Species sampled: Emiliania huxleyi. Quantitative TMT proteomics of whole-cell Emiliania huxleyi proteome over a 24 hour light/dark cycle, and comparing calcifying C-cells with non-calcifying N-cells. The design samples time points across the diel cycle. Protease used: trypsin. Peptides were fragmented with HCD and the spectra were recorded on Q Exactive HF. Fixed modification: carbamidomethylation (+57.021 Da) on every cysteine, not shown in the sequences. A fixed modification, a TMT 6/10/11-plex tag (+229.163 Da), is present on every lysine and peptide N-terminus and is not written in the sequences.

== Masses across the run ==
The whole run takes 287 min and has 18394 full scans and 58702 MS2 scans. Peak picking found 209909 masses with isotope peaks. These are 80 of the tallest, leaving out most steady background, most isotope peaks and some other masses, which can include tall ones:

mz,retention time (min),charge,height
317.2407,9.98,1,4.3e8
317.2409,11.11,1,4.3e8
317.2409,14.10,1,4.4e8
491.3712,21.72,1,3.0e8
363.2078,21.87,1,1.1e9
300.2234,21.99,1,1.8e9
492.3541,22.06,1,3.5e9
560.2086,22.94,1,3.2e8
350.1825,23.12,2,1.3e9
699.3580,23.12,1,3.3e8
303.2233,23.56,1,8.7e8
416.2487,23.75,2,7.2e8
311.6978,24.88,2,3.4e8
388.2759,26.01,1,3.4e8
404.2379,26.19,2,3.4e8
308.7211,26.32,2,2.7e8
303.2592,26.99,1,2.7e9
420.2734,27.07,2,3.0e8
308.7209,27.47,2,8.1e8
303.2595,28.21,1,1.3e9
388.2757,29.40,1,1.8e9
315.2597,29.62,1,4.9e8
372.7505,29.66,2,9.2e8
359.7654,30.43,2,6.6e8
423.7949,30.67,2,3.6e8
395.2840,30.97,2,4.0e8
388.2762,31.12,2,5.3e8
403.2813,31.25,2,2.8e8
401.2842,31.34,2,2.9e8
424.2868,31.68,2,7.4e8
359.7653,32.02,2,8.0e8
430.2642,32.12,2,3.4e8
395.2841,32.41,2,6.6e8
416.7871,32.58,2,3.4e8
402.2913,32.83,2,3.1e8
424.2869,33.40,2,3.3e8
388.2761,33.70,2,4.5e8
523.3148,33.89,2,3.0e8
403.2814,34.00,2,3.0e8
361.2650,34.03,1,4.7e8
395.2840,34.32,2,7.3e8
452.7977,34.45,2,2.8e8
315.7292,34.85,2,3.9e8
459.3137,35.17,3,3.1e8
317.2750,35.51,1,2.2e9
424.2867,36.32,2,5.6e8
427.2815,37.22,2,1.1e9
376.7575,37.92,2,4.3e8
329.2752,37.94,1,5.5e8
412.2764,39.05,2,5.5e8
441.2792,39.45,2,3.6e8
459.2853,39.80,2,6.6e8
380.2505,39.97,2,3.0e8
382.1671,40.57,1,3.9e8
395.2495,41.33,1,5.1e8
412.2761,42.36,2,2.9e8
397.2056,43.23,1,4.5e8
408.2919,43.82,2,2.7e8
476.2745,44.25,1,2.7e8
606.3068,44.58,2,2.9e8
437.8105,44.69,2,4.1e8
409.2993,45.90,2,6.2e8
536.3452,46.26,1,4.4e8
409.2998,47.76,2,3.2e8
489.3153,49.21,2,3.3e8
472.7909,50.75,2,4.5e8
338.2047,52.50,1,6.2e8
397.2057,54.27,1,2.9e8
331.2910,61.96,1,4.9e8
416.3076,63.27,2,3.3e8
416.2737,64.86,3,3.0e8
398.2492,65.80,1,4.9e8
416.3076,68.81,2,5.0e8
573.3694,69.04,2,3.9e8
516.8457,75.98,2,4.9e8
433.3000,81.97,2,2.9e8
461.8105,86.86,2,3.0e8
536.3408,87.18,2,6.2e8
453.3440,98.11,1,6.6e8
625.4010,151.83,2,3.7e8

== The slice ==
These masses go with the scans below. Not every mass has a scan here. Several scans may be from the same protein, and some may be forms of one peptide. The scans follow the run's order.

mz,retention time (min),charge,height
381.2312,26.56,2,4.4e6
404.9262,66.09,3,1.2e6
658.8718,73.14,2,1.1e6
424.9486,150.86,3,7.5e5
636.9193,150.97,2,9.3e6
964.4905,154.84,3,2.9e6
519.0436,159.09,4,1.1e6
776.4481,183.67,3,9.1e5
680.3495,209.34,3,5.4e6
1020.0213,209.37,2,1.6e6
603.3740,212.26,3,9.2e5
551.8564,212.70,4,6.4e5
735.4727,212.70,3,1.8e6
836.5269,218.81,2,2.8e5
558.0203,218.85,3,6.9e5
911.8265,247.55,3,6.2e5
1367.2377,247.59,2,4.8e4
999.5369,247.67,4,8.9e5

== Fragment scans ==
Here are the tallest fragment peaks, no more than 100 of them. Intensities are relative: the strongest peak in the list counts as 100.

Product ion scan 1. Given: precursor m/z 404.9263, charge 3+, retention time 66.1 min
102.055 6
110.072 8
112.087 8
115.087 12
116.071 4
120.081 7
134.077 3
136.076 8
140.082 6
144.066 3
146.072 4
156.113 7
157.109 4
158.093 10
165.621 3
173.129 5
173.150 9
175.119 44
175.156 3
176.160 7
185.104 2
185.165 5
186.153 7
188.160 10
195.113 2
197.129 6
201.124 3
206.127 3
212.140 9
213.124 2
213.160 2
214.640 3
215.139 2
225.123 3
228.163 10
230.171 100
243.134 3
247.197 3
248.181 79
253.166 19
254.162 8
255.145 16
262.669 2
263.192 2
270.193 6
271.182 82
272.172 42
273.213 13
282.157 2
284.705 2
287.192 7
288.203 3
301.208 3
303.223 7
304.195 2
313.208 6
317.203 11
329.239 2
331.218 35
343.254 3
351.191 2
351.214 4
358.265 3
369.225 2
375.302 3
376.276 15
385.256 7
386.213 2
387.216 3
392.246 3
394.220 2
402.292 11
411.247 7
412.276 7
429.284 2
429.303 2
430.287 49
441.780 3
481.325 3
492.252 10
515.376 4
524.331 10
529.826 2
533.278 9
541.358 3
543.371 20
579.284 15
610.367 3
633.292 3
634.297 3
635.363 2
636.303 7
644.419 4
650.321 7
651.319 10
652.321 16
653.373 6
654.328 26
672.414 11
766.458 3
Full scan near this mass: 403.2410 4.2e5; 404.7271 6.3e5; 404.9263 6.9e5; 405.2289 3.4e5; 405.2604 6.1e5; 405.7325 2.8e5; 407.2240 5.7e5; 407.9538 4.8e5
Ranking:
1) TVLELRPR (98%)
From: CBS domain-containing protein (EMIHUDRAFT_452228, R1BRZ4)
Peaks accounted for:
m/z 102.055: E immonium
m/z 112.087: R-NH3 immonium
m/z 157.109: y1-H2O
m/z 158.093: y1-NH3
m/z 175.119: y1
m/z 206.127: y3-NH3²⁺
m/z 214.640: y3²⁺
m/z 230.171: tag ion
m/z 254.162: y2-H2O
m/z 255.145: y2-NH3
m/z 262.669: y4-NH3²⁺
m/z 271.182: y4²⁺
m/z 272.172: y2
m/z 303.223: a1
m/z 331.218: b1
m/z 392.246: y6²⁺
m/z 402.292: a2
m/z 411.247: y3-NH3
m/z 412.276: b2-H2O
m/z 430.287: b2
m/z 441.780: y7²⁺
m/z 515.376: a3
m/z 524.331: y4-NH3
m/z 541.358: y4
m/z 543.371: b3
m/z 644.419: a4
m/z 653.373: y5-NH3
m/z 672.414: b4
m/z 766.458: y6-NH3

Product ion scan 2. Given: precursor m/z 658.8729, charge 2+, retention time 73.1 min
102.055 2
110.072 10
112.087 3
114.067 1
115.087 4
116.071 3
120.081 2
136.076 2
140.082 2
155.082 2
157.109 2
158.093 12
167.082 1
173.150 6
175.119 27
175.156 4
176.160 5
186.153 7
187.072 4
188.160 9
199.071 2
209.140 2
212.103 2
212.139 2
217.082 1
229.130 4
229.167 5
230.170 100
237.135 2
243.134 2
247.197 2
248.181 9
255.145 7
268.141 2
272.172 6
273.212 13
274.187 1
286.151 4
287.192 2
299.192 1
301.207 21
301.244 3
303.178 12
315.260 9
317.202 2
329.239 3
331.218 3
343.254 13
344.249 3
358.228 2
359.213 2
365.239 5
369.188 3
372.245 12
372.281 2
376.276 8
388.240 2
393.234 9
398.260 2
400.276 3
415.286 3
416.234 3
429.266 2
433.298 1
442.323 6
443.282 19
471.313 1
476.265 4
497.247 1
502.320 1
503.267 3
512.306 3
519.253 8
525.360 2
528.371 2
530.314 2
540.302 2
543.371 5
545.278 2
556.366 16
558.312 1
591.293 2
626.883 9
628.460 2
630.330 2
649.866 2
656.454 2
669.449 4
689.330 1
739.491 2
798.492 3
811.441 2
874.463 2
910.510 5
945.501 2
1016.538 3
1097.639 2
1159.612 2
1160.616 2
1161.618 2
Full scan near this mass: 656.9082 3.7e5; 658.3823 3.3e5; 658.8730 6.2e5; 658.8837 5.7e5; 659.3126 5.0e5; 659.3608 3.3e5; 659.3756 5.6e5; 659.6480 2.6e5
Ranking:
1) AAAIIESEGAR (99%)
From: Uncharacterized protein (EHUX00137_LOCUS25724, A0A7S3WK68)
Peaks accounted for:
m/z 102.055: E immonium
m/z 112.087: R-NH3 immonium
m/z 157.109: y1-H2O
m/z 158.093: y1-NH3
m/z 175.119: y1
m/z 229.130: y2-NH3
m/z 230.170: tag ion
m/z 273.212: a1
m/z 286.151: y3-NH3
m/z 301.207: b1
m/z 303.178: y3
m/z 344.249: a2
m/z 372.245: b2
m/z 415.286: a3
m/z 443.282: b3
m/z 519.253: y5
m/z 528.371: a4
m/z 556.366: b4
m/z 649.866: prec-H2O²⁺
m/z 669.449: b5
m/z 798.492: b6
m/z 874.463: y8
m/z 945.501: y9
m/z 1016.538: y10

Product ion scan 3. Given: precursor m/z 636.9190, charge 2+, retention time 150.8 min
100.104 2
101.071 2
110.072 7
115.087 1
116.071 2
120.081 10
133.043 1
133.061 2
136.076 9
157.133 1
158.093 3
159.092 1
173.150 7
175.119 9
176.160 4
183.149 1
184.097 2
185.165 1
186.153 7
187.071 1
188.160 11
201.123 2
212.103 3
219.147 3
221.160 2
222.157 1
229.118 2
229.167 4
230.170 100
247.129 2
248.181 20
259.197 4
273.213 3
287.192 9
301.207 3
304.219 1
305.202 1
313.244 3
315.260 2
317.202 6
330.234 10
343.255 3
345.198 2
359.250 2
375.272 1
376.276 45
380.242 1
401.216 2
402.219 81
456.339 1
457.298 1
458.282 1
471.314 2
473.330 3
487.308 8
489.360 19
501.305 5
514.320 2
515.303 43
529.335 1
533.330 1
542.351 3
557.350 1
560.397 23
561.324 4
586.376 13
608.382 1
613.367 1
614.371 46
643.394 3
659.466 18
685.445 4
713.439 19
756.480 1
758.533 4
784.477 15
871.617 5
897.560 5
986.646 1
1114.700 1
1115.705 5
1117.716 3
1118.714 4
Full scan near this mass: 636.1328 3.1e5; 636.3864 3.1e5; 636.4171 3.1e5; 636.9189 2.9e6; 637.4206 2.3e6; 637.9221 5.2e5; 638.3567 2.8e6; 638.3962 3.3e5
Ranking:
1) GDLVVALK (99%)
From: CobW C-terminal domain-containing protein (EMIHUDRAFT_419514, R1FCB9)
Peaks accounted for:
m/z 201.123: internal DL-CO
m/z 229.118: internal DL
m/z 230.170: tag ion
m/z 259.197: a1
m/z 287.192: b1
m/z 330.234: y4²⁺
m/z 359.250: y1-NH3
m/z 376.276: y1
m/z 402.219: b2
m/z 487.308: a3
m/z 489.360: y2
m/z 515.303: b3
m/z 560.397: y3
m/z 586.376: a4
m/z 614.371: b4
m/z 659.466: y4
m/z 685.445: a5
m/z 713.439: b5
m/z 756.480: a6
m/z 758.533: y5
m/z 784.477: b6
m/z 871.617: y6
m/z 897.560: b7
m/z 986.646: y7

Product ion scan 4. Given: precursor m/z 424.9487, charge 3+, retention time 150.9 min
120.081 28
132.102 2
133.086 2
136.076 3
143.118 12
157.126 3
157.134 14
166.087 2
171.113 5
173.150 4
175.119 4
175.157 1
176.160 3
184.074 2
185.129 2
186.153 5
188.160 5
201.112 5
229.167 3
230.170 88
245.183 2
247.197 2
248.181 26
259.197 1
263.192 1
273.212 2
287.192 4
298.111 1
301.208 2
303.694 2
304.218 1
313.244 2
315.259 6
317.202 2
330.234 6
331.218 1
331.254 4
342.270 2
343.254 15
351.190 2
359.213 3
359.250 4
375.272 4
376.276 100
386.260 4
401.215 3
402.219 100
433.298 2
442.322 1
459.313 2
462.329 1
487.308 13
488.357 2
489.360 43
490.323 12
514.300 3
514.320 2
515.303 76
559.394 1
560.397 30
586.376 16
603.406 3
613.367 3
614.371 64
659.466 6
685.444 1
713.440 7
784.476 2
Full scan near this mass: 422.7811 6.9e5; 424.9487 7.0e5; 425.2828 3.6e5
Same neutral mass as scan 3, at another charge and at about the same time. The peaks in common include that scan's b4, b5, b6, y1, y2, y3, y4 and y4²⁺.
Ranking:
1) GDLVVALK (99%)
From: CobW C-terminal domain-containing protein (EMIHUDRAFT_419514, R1FCB9)
Peaks accounted for:
m/z 143.118: internal VA-CO
m/z 157.134: internal AL-CO
m/z 171.113: internal VA
m/z 185.129: internal AL
m/z 230.170: tag ion
m/z 245.183: y2²⁺
m/z 259.197: a1
m/z 287.192: b1
m/z 330.234: y4²⁺
m/z 359.250: y1-NH3
m/z 376.276: y1
m/z 402.219: b2
m/z 487.308: a3
m/z 489.360: y2
m/z 515.303: b3
m/z 560.397: y3
m/z 586.376: a4
m/z 614.371: b4
m/z 659.466: y4
m/z 685.444: a5
m/z 713.440: b5
m/z 784.476: b6

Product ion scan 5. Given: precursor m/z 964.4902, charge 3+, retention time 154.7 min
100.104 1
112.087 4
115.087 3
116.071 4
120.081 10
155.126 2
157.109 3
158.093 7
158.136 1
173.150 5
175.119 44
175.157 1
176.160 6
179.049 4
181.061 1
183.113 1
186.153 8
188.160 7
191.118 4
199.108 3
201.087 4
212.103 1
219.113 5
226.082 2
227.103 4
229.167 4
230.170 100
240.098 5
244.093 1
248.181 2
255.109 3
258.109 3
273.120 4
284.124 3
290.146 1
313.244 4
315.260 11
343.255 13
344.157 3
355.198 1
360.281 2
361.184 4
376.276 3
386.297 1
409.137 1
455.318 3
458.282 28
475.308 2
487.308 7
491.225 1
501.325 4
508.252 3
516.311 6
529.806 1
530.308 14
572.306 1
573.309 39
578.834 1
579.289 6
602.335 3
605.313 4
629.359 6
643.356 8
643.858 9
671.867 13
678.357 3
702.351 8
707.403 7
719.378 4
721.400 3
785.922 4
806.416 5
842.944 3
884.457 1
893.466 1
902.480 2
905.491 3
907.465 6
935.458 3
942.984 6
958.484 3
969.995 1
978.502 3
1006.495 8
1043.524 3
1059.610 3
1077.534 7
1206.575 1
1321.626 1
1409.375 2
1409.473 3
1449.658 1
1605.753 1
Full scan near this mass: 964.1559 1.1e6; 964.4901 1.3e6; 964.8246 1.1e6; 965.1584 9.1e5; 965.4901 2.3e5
Ranking:
1) IDDEKPEGVENEAAEQVAFADR picked at isotope +1 (99%)
From: CobW C-terminal domain-containing protein (EMIHUDRAFT_419514, R1FCB9)
Peaks accounted for:
m/z 112.087: R-NH3 immonium
m/z 120.081: F immonium
m/z 157.109: y1-H2O
m/z 158.093: y1-NH3
m/z 175.119: y1
m/z 191.118: internal AF-CO
m/z 199.108: internal PE-CO
m/z 201.087: internal EA
m/z 219.113: internal AF
m/z 226.082: internal EN-H2O
m/z 227.103: internal PE
m/z 230.170: tag ion
m/z 240.098: internal EQ-H2O
m/z 244.093: internal EN
m/z 258.109: internal EQ
m/z 273.120: y2-NH3
m/z 284.124: internal PEG
m/z 290.146: y2
m/z 315.260: a1
m/z 343.255: b1
m/z 344.157: y3-NH3
m/z 361.184: y3
m/z 455.318: internal KP
m/z 458.282: b2
m/z 487.308: internal EK
m/z 491.225: y4-NH3
m/z 508.252: y4
m/z 530.308: b5²⁺
m/z 573.309: b3
m/z 578.834: b6²⁺
m/z 579.289: y5
m/z 602.335: internal DEK
m/z 643.356: b7²⁺
m/z 643.858: b7²⁺ isotope
m/z 671.867: b8²⁺
m/z 678.357: y6
m/z 702.351: b4
m/z 721.400: b9²⁺
m/z 785.922: b10²⁺
m/z 806.416: y7
m/z 842.944: b11²⁺
m/z 907.465: b12²⁺
m/z 935.458: y8
m/z 942.984: b13²⁺
m/z 958.484: prec-NH3³⁺
m/z 969.995: b14-NH3²⁺
m/z 978.502: b14²⁺
m/z 1006.495: y9
m/z 1059.610: b5
m/z 1077.534: y10
m/z 1206.575: y11
m/z 1449.658: y13
m/z 1605.753: y15

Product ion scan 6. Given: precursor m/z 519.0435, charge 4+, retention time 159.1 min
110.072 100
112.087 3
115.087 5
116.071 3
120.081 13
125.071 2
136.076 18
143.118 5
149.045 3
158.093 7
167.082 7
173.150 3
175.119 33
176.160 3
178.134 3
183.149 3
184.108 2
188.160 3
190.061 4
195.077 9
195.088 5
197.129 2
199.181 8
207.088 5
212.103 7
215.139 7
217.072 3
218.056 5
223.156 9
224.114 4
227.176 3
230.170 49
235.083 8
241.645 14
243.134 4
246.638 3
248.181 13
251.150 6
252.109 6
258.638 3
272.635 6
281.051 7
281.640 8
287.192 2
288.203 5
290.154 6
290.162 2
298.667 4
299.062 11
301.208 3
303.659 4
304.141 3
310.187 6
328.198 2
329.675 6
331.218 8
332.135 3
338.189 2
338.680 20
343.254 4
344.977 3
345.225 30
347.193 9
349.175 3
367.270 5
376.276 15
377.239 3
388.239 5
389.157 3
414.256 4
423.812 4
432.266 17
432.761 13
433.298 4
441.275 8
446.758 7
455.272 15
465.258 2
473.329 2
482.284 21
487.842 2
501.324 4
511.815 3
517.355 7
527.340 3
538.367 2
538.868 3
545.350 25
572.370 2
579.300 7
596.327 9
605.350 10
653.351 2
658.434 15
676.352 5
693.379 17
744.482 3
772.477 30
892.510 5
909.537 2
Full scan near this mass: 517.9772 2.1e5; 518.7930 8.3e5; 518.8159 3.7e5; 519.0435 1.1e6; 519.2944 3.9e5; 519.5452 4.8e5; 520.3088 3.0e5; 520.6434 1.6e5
Ranking:
1) TTLLNHILEDPNHGLR picked at isotope +1 (99%)
From: CobW C-terminal domain-containing protein (EMIHUDRAFT_419514, R1FCB9)
Peaks accounted for:
m/z 110.072: H immonium
m/z 112.087: R-NH3 immonium
m/z 158.093: y1-NH3
m/z 175.119: y1
m/z 184.108: internal PN-CO
m/z 195.088: internal HG
m/z 197.129: internal TL-H2O
m/z 199.181: internal LL-CO
m/z 212.103: internal PN
m/z 215.139: internal TL
m/z 223.156: internal HI-CO
m/z 224.114: internal NH-CO
m/z 227.176: internal LL
m/z 230.170: tag ion
m/z 241.645: y4²⁺
m/z 243.134: internal LE
m/z 251.150: internal HI
m/z 252.109: internal NH
m/z 288.203: y2
m/z 290.154: y5-NH3²⁺
m/z 298.667: y5²⁺
m/z 328.198: y3-NH3
m/z 331.218: b1
m/z 338.680: y6-NH3²⁺
m/z 345.225: y3
m/z 347.193: y6²⁺
m/z 414.256: b2-H2O
m/z 432.266: b2
m/z 446.758: b6-NH3²⁺
m/z 455.272: b6²⁺
m/z 465.258: y4-NH3
m/z 482.284: y4
m/z 511.815: b7²⁺
m/z 517.355: a3
m/z 527.340: b3-H2O
m/z 545.350: b3
m/z 579.300: y5-NH3
m/z 596.327: y5
m/z 658.434: b4
m/z 676.352: y6-NH3
m/z 693.379: y6
m/z 744.482: a5
m/z 772.477: b5
m/z 892.510: b6-NH3
m/z 909.537: b6

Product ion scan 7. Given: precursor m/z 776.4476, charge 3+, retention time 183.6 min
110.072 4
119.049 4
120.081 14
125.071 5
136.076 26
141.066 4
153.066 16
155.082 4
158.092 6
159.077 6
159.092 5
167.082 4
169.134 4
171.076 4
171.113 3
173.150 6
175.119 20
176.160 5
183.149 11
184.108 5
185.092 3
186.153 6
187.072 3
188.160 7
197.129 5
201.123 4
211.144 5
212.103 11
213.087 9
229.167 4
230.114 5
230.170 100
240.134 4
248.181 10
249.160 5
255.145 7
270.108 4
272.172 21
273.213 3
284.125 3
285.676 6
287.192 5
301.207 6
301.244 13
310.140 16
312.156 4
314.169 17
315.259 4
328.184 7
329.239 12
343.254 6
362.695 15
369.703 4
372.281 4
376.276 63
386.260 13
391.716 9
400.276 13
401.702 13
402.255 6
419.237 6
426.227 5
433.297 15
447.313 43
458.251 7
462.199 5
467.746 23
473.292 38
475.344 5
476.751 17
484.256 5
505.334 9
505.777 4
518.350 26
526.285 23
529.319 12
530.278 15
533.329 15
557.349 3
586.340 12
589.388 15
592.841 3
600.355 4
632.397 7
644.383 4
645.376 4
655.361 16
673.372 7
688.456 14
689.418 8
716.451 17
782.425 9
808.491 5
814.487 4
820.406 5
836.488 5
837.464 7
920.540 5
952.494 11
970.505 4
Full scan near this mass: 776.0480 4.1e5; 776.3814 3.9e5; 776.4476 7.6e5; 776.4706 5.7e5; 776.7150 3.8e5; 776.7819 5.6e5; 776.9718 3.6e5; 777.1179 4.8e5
Ranking:
1) ATAPPDSTVLADATVVAAAK (99%)
From: CBS domain-containing protein (EMIHUDRAFT_452228, R1BRZ4)
Peaks accounted for:
m/z 230.170: tag ion
m/z 273.213: a1
m/z 301.207: b1
m/z 310.140: internal PPD
m/z 376.276: y1
m/z 402.255: b2
m/z 447.313: y2
m/z 473.292: b3
m/z 518.350: y3
m/z 589.388: y4
m/z 688.456: y5
m/z 782.425: b6
m/z 952.494: b8-H2O
m/z 970.505: b8

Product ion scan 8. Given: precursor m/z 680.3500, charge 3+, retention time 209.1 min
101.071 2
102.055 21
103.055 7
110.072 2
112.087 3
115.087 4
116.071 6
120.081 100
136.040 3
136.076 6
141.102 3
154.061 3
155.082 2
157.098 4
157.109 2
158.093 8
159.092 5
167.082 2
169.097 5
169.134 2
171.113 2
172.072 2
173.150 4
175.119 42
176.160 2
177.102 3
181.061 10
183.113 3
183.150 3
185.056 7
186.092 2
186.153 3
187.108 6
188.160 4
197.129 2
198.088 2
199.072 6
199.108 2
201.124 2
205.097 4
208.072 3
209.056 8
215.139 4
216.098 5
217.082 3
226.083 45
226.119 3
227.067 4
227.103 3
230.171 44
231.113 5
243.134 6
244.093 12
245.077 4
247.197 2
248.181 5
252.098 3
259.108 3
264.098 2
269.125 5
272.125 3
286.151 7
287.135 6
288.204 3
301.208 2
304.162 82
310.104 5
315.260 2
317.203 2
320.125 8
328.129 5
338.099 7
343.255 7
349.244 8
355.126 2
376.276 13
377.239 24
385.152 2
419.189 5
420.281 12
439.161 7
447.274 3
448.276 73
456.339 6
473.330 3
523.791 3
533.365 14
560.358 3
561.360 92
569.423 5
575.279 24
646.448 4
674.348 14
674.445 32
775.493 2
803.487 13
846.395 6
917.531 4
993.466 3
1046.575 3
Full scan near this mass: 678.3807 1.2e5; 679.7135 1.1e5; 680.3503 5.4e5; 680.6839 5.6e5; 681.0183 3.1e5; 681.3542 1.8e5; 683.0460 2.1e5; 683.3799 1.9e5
Ranking:
1) FAIIENEFGDVGVDER (99%)
From: CobW C-terminal domain-containing protein (EMIHUDRAFT_419514, R1FCB9)
Peaks accounted for:
m/z 102.055: E immonium
m/z 112.087: R-NH3 immonium
m/z 120.081: F immonium
m/z 157.098: internal VG
m/z 157.109: y1-H2O
m/z 158.093: y1-NH3
m/z 175.119: y1
m/z 177.102: internal FG-CO
m/z 205.097: internal FG
m/z 215.139: internal IE-CO
m/z 216.098: internal EN-CO
m/z 217.082: internal DE-CO
m/z 226.083: internal EN-H2O
m/z 227.067: internal DE-H2O
m/z 230.171: tag ion
m/z 243.134: internal IE
m/z 244.093: internal EN
m/z 245.077: internal DE
m/z 272.125: internal GDV
m/z 286.151: y2-H2O
m/z 287.135: y2-NH3
m/z 304.162: y2
m/z 320.125: internal FGD
m/z 349.244: a1
m/z 377.239: b1
m/z 419.189: y3
m/z 420.281: a2
m/z 448.276: b2
m/z 533.365: a3
m/z 561.360: b3
m/z 575.279: y5
m/z 646.448: a4
m/z 674.348: y6
m/z 674.445: b4
m/z 775.493: a5
m/z 803.487: b5
m/z 846.395: y8
m/z 917.531: b6
m/z 993.466: y9
m/z 1046.575: b7

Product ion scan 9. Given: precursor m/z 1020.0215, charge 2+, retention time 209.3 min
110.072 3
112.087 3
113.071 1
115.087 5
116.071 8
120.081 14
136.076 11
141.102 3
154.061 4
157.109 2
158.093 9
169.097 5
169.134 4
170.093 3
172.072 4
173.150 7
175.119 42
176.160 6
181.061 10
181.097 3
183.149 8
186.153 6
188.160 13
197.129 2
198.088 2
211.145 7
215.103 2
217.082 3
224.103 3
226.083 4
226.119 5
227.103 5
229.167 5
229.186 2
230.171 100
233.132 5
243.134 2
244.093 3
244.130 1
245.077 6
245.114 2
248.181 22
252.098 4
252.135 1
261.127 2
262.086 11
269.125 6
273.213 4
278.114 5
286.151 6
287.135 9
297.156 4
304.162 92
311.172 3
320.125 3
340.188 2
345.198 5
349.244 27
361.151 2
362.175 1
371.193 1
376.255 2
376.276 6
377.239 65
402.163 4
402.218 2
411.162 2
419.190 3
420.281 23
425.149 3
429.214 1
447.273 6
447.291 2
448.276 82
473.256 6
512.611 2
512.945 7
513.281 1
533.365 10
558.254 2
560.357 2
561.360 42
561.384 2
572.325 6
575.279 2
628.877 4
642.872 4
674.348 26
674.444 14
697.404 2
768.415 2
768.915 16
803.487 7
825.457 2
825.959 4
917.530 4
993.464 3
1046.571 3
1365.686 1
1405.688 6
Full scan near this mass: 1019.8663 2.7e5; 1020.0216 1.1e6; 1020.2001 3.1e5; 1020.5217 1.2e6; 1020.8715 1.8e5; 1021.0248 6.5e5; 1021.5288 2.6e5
The same neutral mass as scan 8, in a different charge state and at about the same time. Recurring here: scan 8's b6, b7, y1, y2, y3, y5, y6 and y9.
Ranking:
1) FAIIENEFGDVGVDER (99%)
From: CobW C-terminal domain-containing protein (EMIHUDRAFT_419514, R1FCB9)
Peaks accounted for:
m/z 112.087: R-NH3 immonium
m/z 120.081: F immonium
m/z 157.109: y1-H2O
m/z 158.093: y1-NH3
m/z 175.119: y1
m/z 215.103: internal DV
m/z 217.082: internal DE-CO
m/z 226.083: internal EN-H2O
m/z 230.171: tag ion
m/z 243.134: internal IE
m/z 244.093: internal EN
m/z 245.077: internal DE
m/z 286.151: y2-H2O
m/z 287.135: y2-NH3
m/z 304.162: y2
m/z 320.125: internal FGD
m/z 349.244: a1
m/z 371.193: internal DVGV
m/z 377.239: b1
m/z 402.163: y3-NH3
m/z 419.190: y3
m/z 420.281: a2
m/z 448.276: b2
m/z 533.365: a3
m/z 558.254: y5-NH3
m/z 561.360: b3
m/z 575.279: y5
m/z 674.348: y6
m/z 674.444: b4
m/z 803.487: b5
m/z 917.530: b6
m/z 993.464: y9
m/z 1046.571: b7
m/z 1365.686: b10

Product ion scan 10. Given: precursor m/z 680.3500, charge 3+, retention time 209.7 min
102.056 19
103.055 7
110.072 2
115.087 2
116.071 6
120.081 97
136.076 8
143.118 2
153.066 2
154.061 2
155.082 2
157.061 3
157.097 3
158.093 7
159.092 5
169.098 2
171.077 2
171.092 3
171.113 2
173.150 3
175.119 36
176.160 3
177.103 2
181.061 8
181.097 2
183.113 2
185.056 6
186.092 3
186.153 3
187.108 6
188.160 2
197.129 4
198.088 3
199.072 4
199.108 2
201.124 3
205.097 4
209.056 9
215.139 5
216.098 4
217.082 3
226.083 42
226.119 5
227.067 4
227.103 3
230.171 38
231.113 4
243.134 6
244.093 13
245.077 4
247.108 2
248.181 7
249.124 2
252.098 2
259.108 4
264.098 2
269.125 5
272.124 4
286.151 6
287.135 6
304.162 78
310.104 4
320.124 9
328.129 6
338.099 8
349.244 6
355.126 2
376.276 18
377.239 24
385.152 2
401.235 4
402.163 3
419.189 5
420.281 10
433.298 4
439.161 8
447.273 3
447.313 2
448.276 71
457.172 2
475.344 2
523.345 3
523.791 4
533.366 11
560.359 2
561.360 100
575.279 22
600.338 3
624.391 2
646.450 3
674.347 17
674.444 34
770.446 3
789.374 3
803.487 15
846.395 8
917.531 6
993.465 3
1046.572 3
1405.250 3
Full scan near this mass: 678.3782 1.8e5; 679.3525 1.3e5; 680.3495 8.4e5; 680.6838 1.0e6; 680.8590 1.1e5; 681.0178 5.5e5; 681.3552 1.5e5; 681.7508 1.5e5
The same precursor as scan 8. Recurring here: that scan's b7, y1, y2, y3, y5, y6, y8 and y9.
Ranking:
1) FAIIENEFGDVGVDER (99%)
From: CobW C-terminal domain-containing protein (EMIHUDRAFT_419514, R1FCB9)
Peaks accounted for:
m/z 102.056: E immonium
m/z 120.081: F immonium
m/z 157.097: internal VG
m/z 158.093: y1-NH3
m/z 175.119: y1
m/z 177.103: internal FG-CO
m/z 205.097: internal FG
m/z 215.139: internal IE-CO
m/z 216.098: internal EN-CO
m/z 217.082: internal DE-CO
m/z 226.083: internal EN-H2O
m/z 227.067: internal DE-H2O
m/z 230.171: tag ion
m/z 243.134: internal IE
m/z 244.093: internal EN
m/z 245.077: internal DE
m/z 272.124: internal GDV
m/z 286.151: y2-H2O
m/z 287.135: y2-NH3
m/z 304.162: y2
m/z 320.124: internal FGD
m/z 349.244: a1
m/z 377.239: b1
m/z 402.163: y3-NH3
m/z 419.189: y3
m/z 420.281: a2
m/z 448.276: b2
m/z 533.366: a3
m/z 561.360: b3
m/z 575.279: y5
m/z 646.450: a4
m/z 674.347: y6
m/z 674.444: b4
m/z 789.374: y7
m/z 803.487: b5
m/z 846.395: y8
m/z 917.531: b6
m/z 993.465: y9
m/z 1046.572: b7

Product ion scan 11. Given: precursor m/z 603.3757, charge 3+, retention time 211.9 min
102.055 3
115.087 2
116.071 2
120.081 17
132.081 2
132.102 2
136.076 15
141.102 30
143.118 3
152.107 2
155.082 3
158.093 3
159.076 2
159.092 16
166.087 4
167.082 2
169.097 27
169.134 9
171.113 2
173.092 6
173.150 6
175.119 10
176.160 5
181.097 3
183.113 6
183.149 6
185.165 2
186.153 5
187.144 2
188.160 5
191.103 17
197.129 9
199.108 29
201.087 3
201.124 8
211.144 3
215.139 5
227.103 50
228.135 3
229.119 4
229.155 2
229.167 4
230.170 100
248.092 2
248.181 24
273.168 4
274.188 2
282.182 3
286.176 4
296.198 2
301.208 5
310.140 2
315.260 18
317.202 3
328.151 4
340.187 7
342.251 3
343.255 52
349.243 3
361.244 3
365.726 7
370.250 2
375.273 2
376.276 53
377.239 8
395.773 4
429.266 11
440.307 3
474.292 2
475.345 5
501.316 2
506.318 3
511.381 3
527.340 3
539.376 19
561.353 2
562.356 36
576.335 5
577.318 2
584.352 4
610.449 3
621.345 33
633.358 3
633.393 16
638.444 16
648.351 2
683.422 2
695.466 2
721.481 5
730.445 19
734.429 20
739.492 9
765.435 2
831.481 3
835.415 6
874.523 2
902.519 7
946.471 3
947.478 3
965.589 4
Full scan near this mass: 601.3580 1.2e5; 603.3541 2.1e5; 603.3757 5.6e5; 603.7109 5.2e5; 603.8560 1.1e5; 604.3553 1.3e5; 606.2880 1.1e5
Ranking:
1) IPVVTPELPAWK (99%)
From: Uncharacterized protein (EHUX00137_LOCUS25724, A0A7S3WK68)
Peaks accounted for:
m/z 102.055: E immonium
m/z 159.092: W immonium
m/z 230.170: tag ion
m/z 273.168: y2-NH3²⁺
m/z 282.182: internal LPA
m/z 296.198: internal PVV
m/z 310.140: internal TPE-H2O
m/z 315.260: a1
m/z 317.202: y3²⁺
m/z 328.151: internal TPE
m/z 340.187: internal PEL
m/z 343.255: b1
m/z 365.726: y4²⁺
m/z 376.276: y1
m/z 440.307: b2
m/z 511.381: a3
m/z 539.376: b3
m/z 562.356: y2
m/z 610.449: a4
m/z 633.393: y3
m/z 638.444: b4
m/z 721.481: b5-H2O
m/z 730.445: y4
m/z 739.492: b5
m/z 965.589: b7

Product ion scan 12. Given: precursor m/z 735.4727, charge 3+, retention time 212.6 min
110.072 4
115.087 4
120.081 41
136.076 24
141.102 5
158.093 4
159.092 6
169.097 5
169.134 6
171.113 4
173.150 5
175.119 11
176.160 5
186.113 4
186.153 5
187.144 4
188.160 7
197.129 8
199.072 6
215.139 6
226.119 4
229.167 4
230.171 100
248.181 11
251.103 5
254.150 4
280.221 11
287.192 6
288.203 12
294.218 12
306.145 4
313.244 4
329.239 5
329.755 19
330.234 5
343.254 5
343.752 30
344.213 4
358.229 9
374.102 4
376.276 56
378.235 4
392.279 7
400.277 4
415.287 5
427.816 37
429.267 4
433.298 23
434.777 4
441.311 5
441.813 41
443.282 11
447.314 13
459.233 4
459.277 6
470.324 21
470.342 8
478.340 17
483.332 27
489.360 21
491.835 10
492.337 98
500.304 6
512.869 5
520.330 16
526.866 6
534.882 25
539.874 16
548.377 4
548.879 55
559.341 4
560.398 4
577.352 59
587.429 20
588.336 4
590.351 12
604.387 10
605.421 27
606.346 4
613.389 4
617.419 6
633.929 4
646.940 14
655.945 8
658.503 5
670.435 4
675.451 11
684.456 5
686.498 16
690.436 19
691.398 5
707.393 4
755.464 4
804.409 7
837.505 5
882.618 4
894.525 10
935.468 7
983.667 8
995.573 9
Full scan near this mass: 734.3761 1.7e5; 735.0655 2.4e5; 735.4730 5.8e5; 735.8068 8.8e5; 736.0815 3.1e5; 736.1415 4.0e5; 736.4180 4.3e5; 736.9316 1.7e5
Ranking:
1) KVPVTILTGFLGSGK (99%)
From: CobW C-terminal domain-containing protein (EMIHUDRAFT_419514, R1FCB9)
Peaks accounted for:
m/z 120.081: F immonium
m/z 169.134: internal VP-CO
m/z 171.113: internal LG
m/z 187.144: internal TI-CO
m/z 197.129: internal VP
m/z 215.139: internal TI
m/z 230.171: tag ion
m/z 294.218: b1²⁺
m/z 306.145: internal TGF
m/z 343.752: b2²⁺
m/z 376.276: y1
m/z 392.279: b3²⁺
m/z 415.287: y2-H2O
m/z 433.298: y2
m/z 441.813: b4²⁺
m/z 483.332: b5-H2O²⁺
m/z 492.337: b5²⁺
m/z 520.330: y3
m/z 539.874: b6-H2O²⁺
m/z 548.879: b6²⁺
m/z 559.341: y4-H2O
m/z 577.352: y4
m/z 587.429: b1
m/z 605.421: b7²⁺
m/z 646.940: b8-H2O²⁺
m/z 655.945: b8²⁺
m/z 658.503: a2
m/z 675.451: b9-H2O²⁺
m/z 684.456: b9²⁺
m/z 686.498: b2
m/z 690.436: y5
m/z 837.505: y6
m/z 882.618: b4
m/z 894.525: y7
m/z 983.667: b5
m/z 995.573: y8

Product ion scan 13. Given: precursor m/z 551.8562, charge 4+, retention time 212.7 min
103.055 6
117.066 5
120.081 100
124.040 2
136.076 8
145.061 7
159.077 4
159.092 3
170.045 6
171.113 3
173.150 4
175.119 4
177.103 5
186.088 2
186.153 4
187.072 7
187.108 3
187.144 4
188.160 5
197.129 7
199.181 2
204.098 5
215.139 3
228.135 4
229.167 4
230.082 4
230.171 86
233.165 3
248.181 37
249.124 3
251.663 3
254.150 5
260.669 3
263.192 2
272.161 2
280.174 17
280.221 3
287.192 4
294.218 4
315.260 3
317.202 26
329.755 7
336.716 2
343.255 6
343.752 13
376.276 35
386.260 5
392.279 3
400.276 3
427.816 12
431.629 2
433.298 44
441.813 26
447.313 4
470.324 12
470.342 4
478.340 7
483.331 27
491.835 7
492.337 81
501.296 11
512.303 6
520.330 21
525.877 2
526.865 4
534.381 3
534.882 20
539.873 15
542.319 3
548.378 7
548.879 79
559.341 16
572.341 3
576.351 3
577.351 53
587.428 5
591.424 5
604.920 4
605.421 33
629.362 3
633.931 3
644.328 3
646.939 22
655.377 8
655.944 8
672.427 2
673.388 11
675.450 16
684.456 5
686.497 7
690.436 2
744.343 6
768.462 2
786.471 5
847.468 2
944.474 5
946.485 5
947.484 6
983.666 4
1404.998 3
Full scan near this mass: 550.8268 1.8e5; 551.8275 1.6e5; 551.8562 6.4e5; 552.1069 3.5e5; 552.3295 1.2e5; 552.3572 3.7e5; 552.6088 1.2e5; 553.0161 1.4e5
Same neutral mass as scan 12, at another charge and at about the same time. Recurring here: scan 12's b7²⁺, b8²⁺, b9²⁺, y1, y2, y3, y4 and y5.
Ranking:
1) KVPVTILTGFLGSGK (99%)
From: CobW C-terminal domain-containing protein (EMIHUDRAFT_419514, R1FCB9)
Peaks accounted for:
m/z 117.066: internal GS-CO
m/z 120.081: F immonium
m/z 145.061: internal GS
m/z 159.077: internal TG
m/z 171.113: internal LG
m/z 187.144: internal TI-CO
m/z 197.129: internal VP
m/z 215.139: internal TI
m/z 230.171: tag ion
m/z 251.663: y3-H2O²⁺
m/z 254.150: internal LTG-H2O
m/z 260.669: y3²⁺
m/z 272.161: internal LTG
m/z 280.174: y4-H2O²⁺
m/z 294.218: b1²⁺
m/z 336.716: y5-H2O²⁺
m/z 343.752: b2²⁺
m/z 376.276: y1
m/z 392.279: b3²⁺
m/z 433.298: y2
m/z 441.813: b4²⁺
m/z 483.331: b5-H2O²⁺
m/z 492.337: b5²⁺
m/z 520.330: y3
m/z 539.873: b6-H2O²⁺
m/z 548.879: b6²⁺
m/z 559.341: y4-H2O
m/z 577.351: y4
m/z 587.428: b1
m/z 605.421: b7²⁺
m/z 646.939: b8-H2O²⁺
m/z 655.944: b8²⁺
m/z 672.427: y5-H2O
m/z 675.450: b9-H2O²⁺
m/z 684.456: b9²⁺
m/z 686.497: b2
m/z 690.436: y5
m/z 983.666: b5

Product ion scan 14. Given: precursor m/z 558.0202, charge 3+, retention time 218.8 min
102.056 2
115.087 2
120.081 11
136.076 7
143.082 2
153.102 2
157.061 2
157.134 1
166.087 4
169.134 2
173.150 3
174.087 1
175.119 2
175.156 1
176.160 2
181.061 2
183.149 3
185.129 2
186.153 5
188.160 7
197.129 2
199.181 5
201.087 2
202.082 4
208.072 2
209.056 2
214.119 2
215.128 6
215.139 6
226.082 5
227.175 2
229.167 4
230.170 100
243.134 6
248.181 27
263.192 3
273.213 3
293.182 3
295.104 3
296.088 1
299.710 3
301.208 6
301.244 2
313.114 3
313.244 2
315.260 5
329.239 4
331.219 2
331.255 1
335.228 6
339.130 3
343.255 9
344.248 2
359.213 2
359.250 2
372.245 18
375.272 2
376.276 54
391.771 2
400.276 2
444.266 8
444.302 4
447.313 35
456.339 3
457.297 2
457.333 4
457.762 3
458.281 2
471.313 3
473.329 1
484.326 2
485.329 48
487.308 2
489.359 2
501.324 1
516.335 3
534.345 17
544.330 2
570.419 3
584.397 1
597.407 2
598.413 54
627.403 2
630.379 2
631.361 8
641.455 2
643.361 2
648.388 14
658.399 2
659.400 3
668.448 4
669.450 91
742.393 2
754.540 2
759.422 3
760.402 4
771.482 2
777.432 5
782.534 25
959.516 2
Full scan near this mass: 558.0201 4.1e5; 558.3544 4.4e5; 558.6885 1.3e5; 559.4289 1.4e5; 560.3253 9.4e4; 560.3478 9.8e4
Ranking:
1) AALIALIENSAK (99%)
From: CBS domain-containing protein (EMIHUDRAFT_452228, R1BRZ4)
Peaks accounted for:
m/z 102.056: E immonium
m/z 157.134: internal AL-CO
m/z 174.087: internal NS-CO
m/z 185.129: internal AL
m/z 199.181: internal LI-CO
m/z 202.082: internal NS
m/z 215.139: internal IE-CO
m/z 227.175: internal LI
m/z 230.170: tag ion
m/z 243.134: internal IE
m/z 273.213: a1
m/z 301.208: b1
m/z 344.248: a2
m/z 359.250: y1-NH3
m/z 372.245: b2
m/z 376.276: y1
m/z 447.313: y2
m/z 457.333: a3
m/z 485.329: b3
m/z 516.335: y3-H2O
m/z 534.345: y3
m/z 570.419: a4
m/z 598.413: b4
m/z 630.379: y4-H2O
m/z 631.361: y4-NH3
m/z 641.455: a5
m/z 648.388: y4
m/z 669.450: b5
m/z 754.540: a6
m/z 759.422: y5-H2O
m/z 760.402: y5-NH3
m/z 777.432: y5
m/z 782.534: b6

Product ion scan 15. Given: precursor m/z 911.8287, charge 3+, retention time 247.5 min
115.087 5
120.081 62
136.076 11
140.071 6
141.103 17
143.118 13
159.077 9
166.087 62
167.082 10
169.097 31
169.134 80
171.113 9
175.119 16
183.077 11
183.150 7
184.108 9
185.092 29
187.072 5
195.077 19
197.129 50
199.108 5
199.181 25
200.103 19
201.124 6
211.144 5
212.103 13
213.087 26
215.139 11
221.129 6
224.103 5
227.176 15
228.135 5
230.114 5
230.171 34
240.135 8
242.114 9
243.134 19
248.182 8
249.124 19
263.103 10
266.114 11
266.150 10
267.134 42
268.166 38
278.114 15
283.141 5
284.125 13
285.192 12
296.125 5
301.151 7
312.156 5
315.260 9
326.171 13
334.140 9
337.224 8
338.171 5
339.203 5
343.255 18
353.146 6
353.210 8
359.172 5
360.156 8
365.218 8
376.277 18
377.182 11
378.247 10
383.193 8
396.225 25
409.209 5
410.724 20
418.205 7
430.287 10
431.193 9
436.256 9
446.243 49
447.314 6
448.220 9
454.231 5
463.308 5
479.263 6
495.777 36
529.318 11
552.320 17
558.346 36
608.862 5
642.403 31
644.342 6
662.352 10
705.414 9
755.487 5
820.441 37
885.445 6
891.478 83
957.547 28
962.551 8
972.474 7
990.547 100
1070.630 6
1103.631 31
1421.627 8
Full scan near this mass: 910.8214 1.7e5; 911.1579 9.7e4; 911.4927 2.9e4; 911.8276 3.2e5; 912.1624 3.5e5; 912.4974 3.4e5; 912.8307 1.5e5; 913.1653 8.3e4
Ranking:
1) ISQFDAVIIETTGLADPAPVAQTF (90%)
From: CobW C-terminal domain-containing protein (EMIHUDRAFT_419514, R1FCB9)
Peaks accounted for:
m/z 120.081: F immonium
m/z 166.087: y1
m/z 230.171: tag ion
m/z 249.124: y2-H2O
m/z 266.150: internal PAP
m/z 267.134: y2
m/z 268.166: internal APV
m/z 283.141: internal AQT-H2O
m/z 284.125: internal ADP
m/z 301.151: internal AQT
m/z 315.260: a1
m/z 334.140: internal FDA
m/z 339.203: internal APVA
m/z 343.255: b1
m/z 365.218: internal PAPV
m/z 377.182: y3-H2O
m/z 396.225: internal PVAQ
m/z 430.287: b2
m/z 436.256: internal PAPVA
m/z 448.220: y4-H2O
m/z 558.346: b3
m/z 644.342: y6-H2O
m/z 662.352: y6
m/z 705.414: b4
m/z 820.441: b5
m/z 891.478: b6
m/z 962.551: a7
m/z 990.547: b7
m/z 1103.631: b8

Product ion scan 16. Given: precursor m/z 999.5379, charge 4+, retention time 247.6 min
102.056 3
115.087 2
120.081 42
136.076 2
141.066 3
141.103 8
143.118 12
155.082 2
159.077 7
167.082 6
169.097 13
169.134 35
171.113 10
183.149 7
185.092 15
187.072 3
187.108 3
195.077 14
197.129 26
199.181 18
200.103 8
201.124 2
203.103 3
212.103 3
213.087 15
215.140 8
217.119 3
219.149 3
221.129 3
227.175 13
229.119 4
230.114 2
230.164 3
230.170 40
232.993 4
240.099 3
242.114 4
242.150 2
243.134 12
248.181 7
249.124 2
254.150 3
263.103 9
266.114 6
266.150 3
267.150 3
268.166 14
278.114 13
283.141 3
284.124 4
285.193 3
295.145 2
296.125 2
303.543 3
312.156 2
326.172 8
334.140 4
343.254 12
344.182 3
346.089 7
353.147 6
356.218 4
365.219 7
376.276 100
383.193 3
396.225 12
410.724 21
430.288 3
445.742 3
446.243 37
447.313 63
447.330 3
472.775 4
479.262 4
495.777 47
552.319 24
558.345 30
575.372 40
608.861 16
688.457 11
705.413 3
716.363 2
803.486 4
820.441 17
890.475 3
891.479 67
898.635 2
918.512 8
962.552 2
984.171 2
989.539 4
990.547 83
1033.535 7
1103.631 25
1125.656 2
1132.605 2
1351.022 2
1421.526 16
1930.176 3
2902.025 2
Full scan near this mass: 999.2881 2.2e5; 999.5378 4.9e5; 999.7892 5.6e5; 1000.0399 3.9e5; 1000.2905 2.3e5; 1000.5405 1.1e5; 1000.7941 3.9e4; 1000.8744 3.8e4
Ranking:
1) ISQFDAVIIETTGLADPAPVAQTFFVDDDIQAK picked at isotope +1 (99%)
From: CobW C-terminal domain-containing protein (EMIHUDRAFT_419514, R1FCB9)
Peaks accounted for:
m/z 102.056: E immonium
m/z 120.081: F immonium
m/z 141.066: internal TG-H2O
m/z 141.103: internal PA-CO
m/z 143.118: internal AV-CO
m/z 159.077: internal TG
m/z 169.097: internal PA
m/z 169.134: internal PV-CO
m/z 171.113: internal AV
m/z 185.092: internal DP-CO
m/z 187.072: internal DA
m/z 197.129: internal PV
m/z 199.181: internal II-CO
m/z 200.103: internal AQ
m/z 201.124: internal DI-CO
m/z 203.103: internal TT
m/z 212.103: internal QT-H2O
m/z 213.087: internal DP
m/z 215.140: internal IE-CO
m/z 221.129: internal TF-CO
m/z 227.175: internal II
m/z 229.119: internal DI
m/z 230.114: internal QT
m/z 230.170: tag ion
m/z 242.150: internal IQ
m/z 243.134: internal IE
m/z 249.124: internal TF
m/z 263.103: internal FD
m/z 266.150: internal PAP
m/z 267.150: internal FF-CO
m/z 268.166: internal APV
m/z 284.124: internal ADP
m/z 295.145: internal FF
m/z 326.172: internal IET-H2O
m/z 334.140: internal FDA
m/z 343.254: b1
m/z 344.182: internal IET
m/z 346.089: internal DDD
m/z 356.218: internal IIE
m/z 365.219: internal PAPV
m/z 376.276: y1
m/z 396.225: internal PVAQ
m/z 430.288: b2
m/z 447.313: y2
m/z 558.345: b3
m/z 575.372: y3
m/z 688.457: y4
m/z 705.413: b4
m/z 803.486: y5
m/z 820.441: b5
m/z 891.479: b6
m/z 918.512: y6
m/z 962.552: a7
m/z 990.547: b7
m/z 1033.535: y7
m/z 1103.631: b8
m/z 1132.605: y8

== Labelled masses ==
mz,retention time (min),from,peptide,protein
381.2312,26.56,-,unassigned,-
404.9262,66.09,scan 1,TVLELRPR,CBS domain-containing protein (R1BRZ4)
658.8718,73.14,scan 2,AAAIIESEGAR,Uncharacterized protein (A0A7S3WK68)
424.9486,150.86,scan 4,GDLVVALK,CobW C-terminal domain-containing protein (R1FCB9)
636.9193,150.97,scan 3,GDLVVALK,CobW C-terminal domain-containing protein (R1FCB9)
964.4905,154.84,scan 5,IDDEKPEGVENEAAEQVAFADR picked at isotope +1,CobW C-terminal domain-containing protein (R1FCB9)
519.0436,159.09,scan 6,TTLLNHILEDPNHGLR picked at isotope +1,CobW C-terminal domain-containing protein (R1FCB9)
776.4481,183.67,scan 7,ATAPPDSTVLADATVVAAAK,CBS domain-containing protein (R1BRZ4)
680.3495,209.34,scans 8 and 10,FAIIENEFGDVGVDER,CobW C-terminal domain-containing protein (R1FCB9)
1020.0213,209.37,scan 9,FAIIENEFGDVGVDER,CobW C-terminal domain-containing protein (R1FCB9)
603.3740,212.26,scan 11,IPVVTPELPAWK,Uncharacterized protein (A0A7S3WK68)
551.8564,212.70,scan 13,KVPVTILTGFLGSGK,CobW C-terminal domain-containing protein (R1FCB9)
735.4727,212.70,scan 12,KVPVTILTGFLGSGK,CobW C-terminal domain-containing protein (R1FCB9)
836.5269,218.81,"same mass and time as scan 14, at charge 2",AALIALIENSAK,CBS domain-containing protein (R1BRZ4)
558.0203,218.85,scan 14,AALIALIENSAK,CBS domain-containing protein (R1BRZ4)
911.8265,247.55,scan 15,ISQFDAVIIETTGLADPAPVAQTF,CobW C-terminal domain-containing protein (R1FCB9)
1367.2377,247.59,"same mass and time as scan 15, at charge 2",ISQFDAVIIETTGLADPAPVAQTF,CobW C-terminal domain-containing protein (R1FCB9)
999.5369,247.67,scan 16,ISQFDAVIIETTGLADPAPVAQTFFVDDDIQAK picked at isotope +1,CobW C-terminal domain-containing protein (R1FCB9)

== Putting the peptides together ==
- Scans 1, 7 and 14: 3 peptides of CBS domain-containing protein (EMIHUDRAFT_452228, R1BRZ4). These scans cover residues 9-20, 62-69 and 205-224 of its 470 residues.
- Scans 2 and 11: 2 peptides of Uncharacterized protein (EHUX00137_LOCUS25724, A0A7S3WK68). These scans cover residues 51-62 and 100-110 of its 322 residues.
- Scans 3, 4, 5, 6, 8, 9, 10, 12, 13, 15 and 16: 7 peptides of CobW C-terminal domain-containing protein (EMIHUDRAFT_419514, R1FCB9). These scans cover residues 5-51, 75-82, 88-120 and 139-160 of its 396 residues.